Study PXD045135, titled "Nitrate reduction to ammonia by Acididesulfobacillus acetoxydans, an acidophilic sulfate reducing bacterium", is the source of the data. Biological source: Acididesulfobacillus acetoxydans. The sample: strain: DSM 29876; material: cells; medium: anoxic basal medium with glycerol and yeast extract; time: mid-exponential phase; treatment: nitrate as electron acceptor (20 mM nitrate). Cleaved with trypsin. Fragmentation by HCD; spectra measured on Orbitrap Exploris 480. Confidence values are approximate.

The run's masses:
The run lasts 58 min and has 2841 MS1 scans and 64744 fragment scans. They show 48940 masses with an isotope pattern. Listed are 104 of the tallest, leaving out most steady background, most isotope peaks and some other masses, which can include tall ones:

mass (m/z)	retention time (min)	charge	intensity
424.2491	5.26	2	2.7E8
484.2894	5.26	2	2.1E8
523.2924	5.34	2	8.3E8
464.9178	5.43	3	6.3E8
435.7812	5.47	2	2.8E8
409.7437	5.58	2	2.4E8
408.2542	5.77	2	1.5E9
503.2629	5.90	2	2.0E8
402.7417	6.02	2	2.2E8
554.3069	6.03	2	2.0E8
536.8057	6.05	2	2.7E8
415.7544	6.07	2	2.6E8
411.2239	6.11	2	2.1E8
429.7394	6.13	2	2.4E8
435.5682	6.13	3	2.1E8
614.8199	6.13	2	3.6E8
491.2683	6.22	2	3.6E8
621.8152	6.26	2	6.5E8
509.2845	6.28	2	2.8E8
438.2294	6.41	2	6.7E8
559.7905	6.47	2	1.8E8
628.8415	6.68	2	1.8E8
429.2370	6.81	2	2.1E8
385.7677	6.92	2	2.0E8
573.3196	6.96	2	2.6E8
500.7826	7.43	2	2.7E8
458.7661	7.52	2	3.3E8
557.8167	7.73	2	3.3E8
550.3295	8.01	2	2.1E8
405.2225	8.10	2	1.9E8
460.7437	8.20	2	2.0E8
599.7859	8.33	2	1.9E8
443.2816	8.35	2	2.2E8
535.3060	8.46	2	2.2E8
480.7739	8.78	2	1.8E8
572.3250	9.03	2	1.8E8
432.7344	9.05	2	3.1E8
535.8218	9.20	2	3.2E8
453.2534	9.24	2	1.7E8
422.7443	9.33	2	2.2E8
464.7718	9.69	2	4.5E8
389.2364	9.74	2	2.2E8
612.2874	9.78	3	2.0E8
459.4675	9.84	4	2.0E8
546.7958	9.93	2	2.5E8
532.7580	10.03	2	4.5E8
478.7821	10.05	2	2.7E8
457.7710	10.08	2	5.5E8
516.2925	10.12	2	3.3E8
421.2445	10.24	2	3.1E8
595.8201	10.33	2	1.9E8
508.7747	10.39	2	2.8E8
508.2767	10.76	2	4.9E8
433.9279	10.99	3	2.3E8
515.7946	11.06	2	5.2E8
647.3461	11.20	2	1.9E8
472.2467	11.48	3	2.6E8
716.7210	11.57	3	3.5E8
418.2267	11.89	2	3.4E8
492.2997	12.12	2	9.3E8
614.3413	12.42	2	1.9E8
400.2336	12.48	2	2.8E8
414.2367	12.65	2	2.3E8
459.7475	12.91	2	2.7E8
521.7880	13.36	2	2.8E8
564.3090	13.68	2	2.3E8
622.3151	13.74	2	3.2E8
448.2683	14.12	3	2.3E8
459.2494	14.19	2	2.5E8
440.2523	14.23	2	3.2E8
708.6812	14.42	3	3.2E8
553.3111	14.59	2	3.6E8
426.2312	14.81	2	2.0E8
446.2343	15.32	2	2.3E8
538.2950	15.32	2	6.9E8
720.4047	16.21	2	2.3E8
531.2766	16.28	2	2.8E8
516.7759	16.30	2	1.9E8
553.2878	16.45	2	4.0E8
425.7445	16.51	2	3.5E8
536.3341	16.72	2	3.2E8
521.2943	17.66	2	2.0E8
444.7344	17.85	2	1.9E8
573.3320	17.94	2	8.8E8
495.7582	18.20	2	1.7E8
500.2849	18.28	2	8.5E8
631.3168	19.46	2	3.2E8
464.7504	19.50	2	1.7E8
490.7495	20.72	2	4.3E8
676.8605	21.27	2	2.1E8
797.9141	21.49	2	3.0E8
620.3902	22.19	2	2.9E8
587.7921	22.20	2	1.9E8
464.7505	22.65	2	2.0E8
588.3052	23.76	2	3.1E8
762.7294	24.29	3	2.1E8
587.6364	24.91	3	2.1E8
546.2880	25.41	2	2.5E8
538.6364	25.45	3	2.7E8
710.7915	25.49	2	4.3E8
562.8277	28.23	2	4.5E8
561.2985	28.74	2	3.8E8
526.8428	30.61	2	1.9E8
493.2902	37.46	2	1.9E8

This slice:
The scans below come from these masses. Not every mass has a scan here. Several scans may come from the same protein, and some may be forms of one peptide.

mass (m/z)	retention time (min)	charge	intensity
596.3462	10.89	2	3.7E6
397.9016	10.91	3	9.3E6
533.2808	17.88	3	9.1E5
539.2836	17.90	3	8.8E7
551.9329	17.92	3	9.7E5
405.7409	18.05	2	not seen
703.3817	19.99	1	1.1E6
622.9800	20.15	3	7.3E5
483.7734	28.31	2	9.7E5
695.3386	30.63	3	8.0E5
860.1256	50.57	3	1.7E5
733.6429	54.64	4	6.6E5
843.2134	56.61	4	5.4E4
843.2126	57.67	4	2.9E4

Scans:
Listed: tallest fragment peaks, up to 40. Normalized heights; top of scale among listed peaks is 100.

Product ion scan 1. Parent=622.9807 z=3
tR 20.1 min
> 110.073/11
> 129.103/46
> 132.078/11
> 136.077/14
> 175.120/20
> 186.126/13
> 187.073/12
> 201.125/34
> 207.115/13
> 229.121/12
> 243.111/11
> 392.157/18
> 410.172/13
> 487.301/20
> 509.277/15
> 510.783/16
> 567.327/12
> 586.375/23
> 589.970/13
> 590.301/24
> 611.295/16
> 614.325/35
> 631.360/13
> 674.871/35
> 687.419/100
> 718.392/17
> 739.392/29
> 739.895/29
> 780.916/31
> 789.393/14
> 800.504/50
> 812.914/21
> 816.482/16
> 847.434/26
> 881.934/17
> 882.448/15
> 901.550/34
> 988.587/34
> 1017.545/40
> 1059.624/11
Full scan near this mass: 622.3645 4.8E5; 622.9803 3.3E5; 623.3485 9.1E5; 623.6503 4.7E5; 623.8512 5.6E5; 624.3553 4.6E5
Peptide call: NQM(ox)ESQLYALDRAGVR
Certainty: 90%
Protein: Methylenetetrahydrofolate reductase (DEACI_0514, A0A8S0X389)
Peak identities: 175.120 [y1]; 510.783 [y9 2+]; 567.327 [y10 2+]; 631.360 [y11 2+]; 674.871 [y12 2+]; 739.392 [y13 2+]; 812.914 [y14 2+]; 243.111 [b2]; 780.916 [y14-CH4SO 2+]; 136.077 [immonium Y]; 739.895 [y13 2+ 13C]
Likely co-fragmented peptide: EGASTITVQLAR [z=2] - 187.073 [b2]; 487.301 [y4]; 687.419 [y6]; 800.504 [y7]; 901.550 [y8]; 988.587 [y9]; 1059.624 [y10]

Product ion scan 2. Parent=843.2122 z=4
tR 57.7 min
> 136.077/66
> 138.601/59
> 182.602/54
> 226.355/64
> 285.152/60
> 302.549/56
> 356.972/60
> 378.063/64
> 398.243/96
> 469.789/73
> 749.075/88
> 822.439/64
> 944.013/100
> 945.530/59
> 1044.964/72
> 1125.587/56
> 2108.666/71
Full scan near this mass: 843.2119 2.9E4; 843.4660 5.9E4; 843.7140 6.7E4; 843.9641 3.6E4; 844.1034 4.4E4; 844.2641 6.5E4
Peptide call: GRPKPVFDLDPTHALELIADMDKGLEIPGPK
Certainty: 60%
Protein: Methylenetetrahydrofolate reductase (DEACI_0514, A0A8S0X389), if the peptide is right
Peak identities: 398.243 [y4]; 469.789 [y9 2+]; 749.075 [y21 3+]; 944.013 [b17 2+]

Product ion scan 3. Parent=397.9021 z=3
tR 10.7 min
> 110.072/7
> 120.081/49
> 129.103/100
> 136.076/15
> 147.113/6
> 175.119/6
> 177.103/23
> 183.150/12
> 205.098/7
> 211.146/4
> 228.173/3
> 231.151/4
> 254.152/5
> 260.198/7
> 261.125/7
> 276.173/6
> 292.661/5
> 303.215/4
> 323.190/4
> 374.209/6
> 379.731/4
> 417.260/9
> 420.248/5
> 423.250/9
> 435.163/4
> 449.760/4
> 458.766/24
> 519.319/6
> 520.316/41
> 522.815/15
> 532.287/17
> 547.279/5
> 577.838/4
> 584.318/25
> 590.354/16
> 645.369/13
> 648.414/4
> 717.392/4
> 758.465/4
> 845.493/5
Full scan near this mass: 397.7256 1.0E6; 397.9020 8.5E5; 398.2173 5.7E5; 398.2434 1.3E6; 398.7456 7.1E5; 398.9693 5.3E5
Peptide call: FKASLLDKNR
Certainty: 99%
Protein: Methylenetetrahydrofolate reductase (DEACI_0514, A0A8S0X389)
Peak identities: 175.119 [y1]; 417.260 [y3]; 532.287 [y4]; 645.369 [y5]; 323.190 [y5 2+]; 758.465 [y6]; 379.731 [y6 2+]; 845.493 [y7]; 423.250 [y7 2+]; 458.766 [y8 2+]; 522.815 [y9 2+]; 276.173 [b2]; 449.760 [y8-H2O 2+]; 120.081 [immonium F]

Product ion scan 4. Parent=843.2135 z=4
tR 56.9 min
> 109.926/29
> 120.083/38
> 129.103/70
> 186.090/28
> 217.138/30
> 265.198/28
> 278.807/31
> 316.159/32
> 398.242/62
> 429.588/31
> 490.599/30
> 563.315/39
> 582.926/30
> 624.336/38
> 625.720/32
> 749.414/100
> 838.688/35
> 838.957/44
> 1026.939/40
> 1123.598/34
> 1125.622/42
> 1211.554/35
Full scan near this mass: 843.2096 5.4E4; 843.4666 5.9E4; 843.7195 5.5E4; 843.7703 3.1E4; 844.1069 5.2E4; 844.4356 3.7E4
Peptide call: GRPKPVFDLDPTHALELIADMDKGLEIPGPK
Certainty: 60%
Protein: Methylenetetrahydrofolate reductase (DEACI_0514, A0A8S0X389), if the peptide is right
Peak identities: 398.242 [y4]; 1125.622 [b10]; 563.315 [b10 2+]; 129.103 [y1-H2O]; 838.688 [parent-H2O 4+]; 838.957 [parent-NH3 4+]; 120.083 [immonium F]

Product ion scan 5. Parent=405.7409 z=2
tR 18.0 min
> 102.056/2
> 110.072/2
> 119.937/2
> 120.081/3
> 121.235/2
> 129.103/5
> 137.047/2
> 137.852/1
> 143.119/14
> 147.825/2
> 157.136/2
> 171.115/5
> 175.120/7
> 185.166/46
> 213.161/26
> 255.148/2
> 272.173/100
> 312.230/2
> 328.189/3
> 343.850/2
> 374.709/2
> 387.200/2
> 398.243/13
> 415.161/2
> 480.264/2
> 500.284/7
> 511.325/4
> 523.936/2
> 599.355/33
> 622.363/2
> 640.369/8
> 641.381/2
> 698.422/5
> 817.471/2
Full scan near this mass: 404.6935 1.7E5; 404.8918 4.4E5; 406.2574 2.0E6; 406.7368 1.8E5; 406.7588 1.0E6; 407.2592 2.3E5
Peptide call: GLEIPGPK
Certainty: 90%
Protein: Methylenetetrahydrofolate reductase (DEACI_0514, A0A8S0X389)
Peak identities: 398.243 [y4]; 511.325 [y5]; 640.369 [y6]; 171.115 [b2]; 129.103 [y1-H2O]; 622.363 [y6-H2O]; 143.119 [a2]; 102.056 [immonium E]
Likely co-fragmented peptide: LVVLDPR [z=2] - 175.120 [y1]; 213.161 [b2]; 272.173 [y2]; 312.230 [b3]; 387.200 [y3]; 500.284 [y4]; 599.355 [y5]; 698.422 [y6]

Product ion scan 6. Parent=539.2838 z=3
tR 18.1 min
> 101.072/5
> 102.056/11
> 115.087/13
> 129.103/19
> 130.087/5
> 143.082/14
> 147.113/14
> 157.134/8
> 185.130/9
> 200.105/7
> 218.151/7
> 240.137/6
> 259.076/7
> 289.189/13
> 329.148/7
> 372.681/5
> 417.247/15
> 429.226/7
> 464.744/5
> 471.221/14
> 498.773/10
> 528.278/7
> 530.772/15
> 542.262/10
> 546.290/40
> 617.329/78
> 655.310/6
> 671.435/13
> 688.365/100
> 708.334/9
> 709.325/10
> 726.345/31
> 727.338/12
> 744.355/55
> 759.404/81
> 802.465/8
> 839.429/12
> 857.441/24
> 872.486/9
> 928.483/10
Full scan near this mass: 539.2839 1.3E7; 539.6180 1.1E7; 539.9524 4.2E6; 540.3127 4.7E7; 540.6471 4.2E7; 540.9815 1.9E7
Peptide call: EKAQESALAAAEQAAK
Certainty: 99%
Protein: Methylenetetrahydrofolate reductase (DEACI_0514, A0A8S0X389)
Peak identities: 147.113 [y1]; 218.151 [y2]; 289.189 [y3]; 417.247 [y4]; 546.290 [y5]; 617.329 [y6]; 688.365 [y7]; 759.404 [y8]; 872.486 [y9]; 744.355 [b7]; 372.681 [b7 2+]; 857.441 [b8]; 429.226 [b8 2+]; 928.483 [b9]; 464.744 [b9 2+]; 129.103 [y1-H2O]; 130.087 [y1-NH3]; 528.278 [y5-H2O]; 240.137 [b2-H2O]; 655.310 [b6-H2O]; 726.345 [b7-H2O]; 839.429 [b8-H2O]; 102.056 [a1]; 115.087 [int(AA-CO)]; 143.082 [int(AA)]; 157.134 [int(AL-CO)]; 185.130 [int(AL)]; 200.105 [int(AQ)]; 329.148 [int(AQE)]; 101.072 [immonium Q]

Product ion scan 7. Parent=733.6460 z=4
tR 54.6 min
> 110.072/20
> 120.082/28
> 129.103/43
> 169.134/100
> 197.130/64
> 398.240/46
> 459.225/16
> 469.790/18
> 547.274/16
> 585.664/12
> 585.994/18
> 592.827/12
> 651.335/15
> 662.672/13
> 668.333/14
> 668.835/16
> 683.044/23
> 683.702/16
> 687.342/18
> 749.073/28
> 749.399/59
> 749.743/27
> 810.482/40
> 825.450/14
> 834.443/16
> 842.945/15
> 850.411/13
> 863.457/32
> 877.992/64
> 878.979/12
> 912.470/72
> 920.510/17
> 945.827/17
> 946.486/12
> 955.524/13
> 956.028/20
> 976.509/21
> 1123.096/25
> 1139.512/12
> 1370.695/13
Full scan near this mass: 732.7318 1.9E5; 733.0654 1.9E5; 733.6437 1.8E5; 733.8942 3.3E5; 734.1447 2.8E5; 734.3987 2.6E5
Peptide call: PVFDLDPTHALELIADMDKGLEIPGPK
Certainty: 90%
Protein: Methylenetetrahydrofolate reductase (DEACI_0514, A0A8S0X389)
Peak identities: 398.240 [y4]; 810.482 [y8]; 469.790 [y9 2+]; 592.827 [y11 2+]; 1370.695 [y13]; 863.457 [y16 2+]; 955.524 [y18 2+]; 683.044 [y19 3+]; 1123.096 [y21 2+]; 749.073 [y21 3+]; 912.470 [y25 3+]; 197.130 [b2]; 459.225 [b4]; 687.342 [b6]; 547.274 [b10 2+]; 668.333 [b12 2+]; 129.103 [y1-H2O]; 169.134 [a2]; 110.072 [immonium H]; 120.082 [immonium F]; 668.835 [b12 2+ 13C]; 956.028 [y18 2+ 13C]

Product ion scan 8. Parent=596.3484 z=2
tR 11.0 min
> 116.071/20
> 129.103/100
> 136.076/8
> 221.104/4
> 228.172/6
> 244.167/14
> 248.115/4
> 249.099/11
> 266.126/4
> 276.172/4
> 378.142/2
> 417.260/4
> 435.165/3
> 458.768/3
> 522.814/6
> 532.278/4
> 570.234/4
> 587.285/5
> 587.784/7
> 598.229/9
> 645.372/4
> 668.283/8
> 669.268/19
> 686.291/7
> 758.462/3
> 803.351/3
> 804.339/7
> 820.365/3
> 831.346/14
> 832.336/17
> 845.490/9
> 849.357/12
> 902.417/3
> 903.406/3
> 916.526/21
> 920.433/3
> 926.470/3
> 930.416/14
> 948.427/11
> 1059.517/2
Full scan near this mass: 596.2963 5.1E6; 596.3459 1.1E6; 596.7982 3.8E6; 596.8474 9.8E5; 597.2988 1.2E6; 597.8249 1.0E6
Same neutral mass as scan 3, in a different charge state and at about the same time. Shared peaks include that scan's b2, y3, y5, y6, y7, y8 2+ and y9 2+.
Peptide call: FKASLLDKNR
Certainty: 90%
Protein: Methylenetetrahydrofolate reductase (DEACI_0514, A0A8S0X389)
Peak identities: 417.260 [y3]; 645.372 [y5]; 758.462 [y6]; 845.490 [y7]; 916.526 [y8]; 458.768 [y8 2+]; 522.814 [y9 2+]; 276.172 [b2]
Likely co-fragmented peptide: QHEGYAYVKP [z=2] - 116.071 [y1]; 244.167 [y2]; 266.126 [b2]; 686.291 [b6]; 849.357 [b7]; 926.470 [y8]; 948.427 [b8]

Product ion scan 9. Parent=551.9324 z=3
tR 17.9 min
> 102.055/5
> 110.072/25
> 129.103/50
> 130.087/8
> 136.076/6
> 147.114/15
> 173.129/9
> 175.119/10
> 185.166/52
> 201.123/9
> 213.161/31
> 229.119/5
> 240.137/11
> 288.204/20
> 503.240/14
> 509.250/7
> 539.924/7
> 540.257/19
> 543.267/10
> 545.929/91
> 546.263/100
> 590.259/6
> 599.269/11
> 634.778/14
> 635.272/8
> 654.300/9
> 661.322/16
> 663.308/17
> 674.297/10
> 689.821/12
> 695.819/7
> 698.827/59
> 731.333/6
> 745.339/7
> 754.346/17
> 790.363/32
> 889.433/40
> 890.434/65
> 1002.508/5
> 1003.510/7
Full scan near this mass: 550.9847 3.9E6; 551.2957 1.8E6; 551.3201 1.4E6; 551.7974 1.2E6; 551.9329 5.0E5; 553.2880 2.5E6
Peptide call: EKAQESALAAAEQAAK + a calcium ion in place of two protons (+37.947 Da) (site open)
Certainty: 25%
Protein: Methylenetetrahydrofolate reductase (DEACI_0514, A0A8S0X389), if the peptide is right
Peak identities: 147.114 [y1]; 663.308 [y13 2+]; 698.827 [y14 2+]; 754.346 [b15 2+]; 129.103 [y1-H2O]; 130.087 [y1-NH3]; 201.123 [y2-NH3]; 654.300 [y13-H2O 2+]; 689.821 [y14-H2O 2+]; 240.137 [b2-H2O]; 674.297 [b13-H2O 2+]; 745.339 [b15-H2O 2+]; 102.055 [a1]; 545.929 [parent-H2O 3+]; 546.263 [parent-NH3 3+]

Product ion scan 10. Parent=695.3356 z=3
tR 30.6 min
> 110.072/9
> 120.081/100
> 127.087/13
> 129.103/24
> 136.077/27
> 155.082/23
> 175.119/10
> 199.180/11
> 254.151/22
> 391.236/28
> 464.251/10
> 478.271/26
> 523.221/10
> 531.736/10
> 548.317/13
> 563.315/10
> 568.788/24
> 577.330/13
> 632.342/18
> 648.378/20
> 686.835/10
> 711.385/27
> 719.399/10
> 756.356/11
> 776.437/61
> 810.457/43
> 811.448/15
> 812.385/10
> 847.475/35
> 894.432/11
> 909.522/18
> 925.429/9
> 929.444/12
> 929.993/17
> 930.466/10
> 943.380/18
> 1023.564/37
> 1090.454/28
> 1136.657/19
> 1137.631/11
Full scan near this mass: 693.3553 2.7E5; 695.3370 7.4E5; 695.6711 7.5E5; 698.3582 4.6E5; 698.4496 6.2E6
Peptide call: GPSYHQASDFFAGAAVSPFK
Certainty: 99%
Protein: Methylenetetrahydrofolate reductase (DEACI_0514, A0A8S0X389)
Peak identities: 391.236 [y3]; 478.271 [y4]; 577.330 [y5]; 648.378 [y6]; 719.399 [y7]; 776.437 [y8]; 847.475 [y9]; 155.082 [b2]; 943.380 [b9]; 1090.454 [b10]; 129.103 [y1-H2O]; 127.087 [a2]; 110.072 [immonium H]; 120.081 [immonium F]; 136.077 [immonium Y]

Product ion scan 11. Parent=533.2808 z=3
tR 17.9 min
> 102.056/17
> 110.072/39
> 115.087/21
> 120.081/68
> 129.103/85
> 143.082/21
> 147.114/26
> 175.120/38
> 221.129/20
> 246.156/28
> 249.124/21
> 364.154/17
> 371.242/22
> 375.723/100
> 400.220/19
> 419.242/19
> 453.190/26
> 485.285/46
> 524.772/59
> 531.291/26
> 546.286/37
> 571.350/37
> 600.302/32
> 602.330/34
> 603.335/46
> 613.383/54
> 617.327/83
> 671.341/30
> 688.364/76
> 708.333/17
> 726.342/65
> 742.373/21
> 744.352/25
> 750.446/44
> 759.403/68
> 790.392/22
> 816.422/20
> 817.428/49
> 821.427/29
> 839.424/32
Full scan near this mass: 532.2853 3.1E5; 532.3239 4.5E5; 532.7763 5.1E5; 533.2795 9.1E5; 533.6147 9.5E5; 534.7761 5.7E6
Peptide call: no confident match

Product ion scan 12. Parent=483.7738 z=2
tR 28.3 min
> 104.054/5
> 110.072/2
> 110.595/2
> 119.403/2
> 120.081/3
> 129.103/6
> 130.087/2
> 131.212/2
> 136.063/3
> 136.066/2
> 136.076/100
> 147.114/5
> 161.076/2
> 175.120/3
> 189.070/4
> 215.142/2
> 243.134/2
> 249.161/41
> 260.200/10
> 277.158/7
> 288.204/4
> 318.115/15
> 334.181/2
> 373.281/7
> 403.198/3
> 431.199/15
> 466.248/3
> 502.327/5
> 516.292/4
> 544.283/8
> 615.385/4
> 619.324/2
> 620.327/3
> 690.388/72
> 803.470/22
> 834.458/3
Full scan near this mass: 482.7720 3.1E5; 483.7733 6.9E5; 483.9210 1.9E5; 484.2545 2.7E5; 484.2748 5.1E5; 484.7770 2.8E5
Peptide call: YLGMEILK
Certainty: 99%
Protein: Methylenetetrahydrofolate reductase (DEACI_0514, A0A8S0X389)
Peak identities: 147.114 [y1]; 260.200 [y2]; 373.281 [y3]; 502.327 [y4]; 690.388 [y6]; 803.470 [y7]; 277.158 [b2]; 334.181 [b3]; 129.103 [y1-H2O]; 130.087 [y1-NH3]; 249.161 [a2]; 161.076 [int(GM-CO)]; 189.070 [int(GM)]; 215.142 [int(EI-CO)]; 243.134 [int(EI)]; 318.115 [int(GME)]; 431.199 [int(LGME)]; 104.054 [immonium M]; 136.076 [immonium Y]

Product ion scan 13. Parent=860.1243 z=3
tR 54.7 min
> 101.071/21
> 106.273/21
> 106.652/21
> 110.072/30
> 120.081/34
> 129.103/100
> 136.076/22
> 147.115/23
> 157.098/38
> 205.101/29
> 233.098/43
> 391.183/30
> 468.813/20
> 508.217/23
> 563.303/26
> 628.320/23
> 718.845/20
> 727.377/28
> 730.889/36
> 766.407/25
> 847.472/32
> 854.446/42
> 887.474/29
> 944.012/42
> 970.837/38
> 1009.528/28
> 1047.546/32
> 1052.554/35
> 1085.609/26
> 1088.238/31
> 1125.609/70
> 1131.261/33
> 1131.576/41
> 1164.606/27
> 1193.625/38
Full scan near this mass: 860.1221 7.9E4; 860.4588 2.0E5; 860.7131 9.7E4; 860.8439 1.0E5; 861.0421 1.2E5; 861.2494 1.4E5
Peptide call: GRPKPVFDLDPTHALELIADMDK
Certainty: 90%
Protein: Methylenetetrahydrofolate reductase (DEACI_0514, A0A8S0X389)
Peak identities: 147.115 [y1]; 508.217 [y4]; 1047.546 [y9]; 628.320 [y11 2+]; 727.377 [y13 2+]; 1125.609 [b10]; 563.303 [b10 2+]; 730.889 [b13 2+]; 766.407 [b14 2+]; 887.474 [b16 2+]; 944.012 [b17 2+]; 129.103 [y1-H2O]; 854.446 [parent-NH3 3+]; 110.072 [immonium H]; 120.081 [immonium F]

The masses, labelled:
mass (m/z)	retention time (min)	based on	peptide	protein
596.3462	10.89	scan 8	FKASLLDKNR	Methylenetetrahydrofolate reductase (A0A8S0X389)
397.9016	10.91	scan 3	FKASLLDKNR	Methylenetetrahydrofolate reductase (A0A8S0X389)
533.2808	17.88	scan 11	not assigned	-
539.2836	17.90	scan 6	EKAQESALAAAEQAAK	Methylenetetrahydrofolate reductase (A0A8S0X389)
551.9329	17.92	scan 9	EKAQESALAAAEQAAK, carrying a calcium ion in place of two protons (+37.947 Da) at an undetermined site (only a guess)	Methylenetetrahydrofolate reductase (A0A8S0X389), if the peptide is right
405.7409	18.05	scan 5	GLEIPGPK	Methylenetetrahydrofolate reductase (A0A8S0X389)
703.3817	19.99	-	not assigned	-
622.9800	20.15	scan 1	NQM(ox)ESQLYALDRAGVR	Methylenetetrahydrofolate reductase (A0A8S0X389)
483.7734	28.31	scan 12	YLGMEILK	Methylenetetrahydrofolate reductase (A0A8S0X389)
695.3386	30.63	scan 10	GPSYHQASDFFAGAAVSPFK	Methylenetetrahydrofolate reductase (A0A8S0X389)
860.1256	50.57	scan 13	GRPKPVFDLDPTHALELIADMDK	Methylenetetrahydrofolate reductase (A0A8S0X389)
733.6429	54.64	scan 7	PVFDLDPTHALELIADMDKGLEIPGPK	Methylenetetrahydrofolate reductase (A0A8S0X389)
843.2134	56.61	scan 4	GRPKPVFDLDPTHALELIADMDKGLEIPGPK (uncertain)	Methylenetetrahydrofolate reductase (A0A8S0X389), if the peptide is right
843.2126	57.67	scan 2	GRPKPVFDLDPTHALELIADMDKGLEIPGPK (uncertain)	Methylenetetrahydrofolate reductase (A0A8S0X389), if the peptide is right

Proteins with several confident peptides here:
- Scans 1, 3, 5, 6, 7, 8, 10, 12 and 13: 8 peptides of Methylenetetrahydrofolate reductase (DEACI_0514, A0A8S0X389). These scans cover residues 5-14, 29-44, 67-74, 91-106 and 122-172 of its 517 residues. Scans 2, 4 and 9 may belong here too.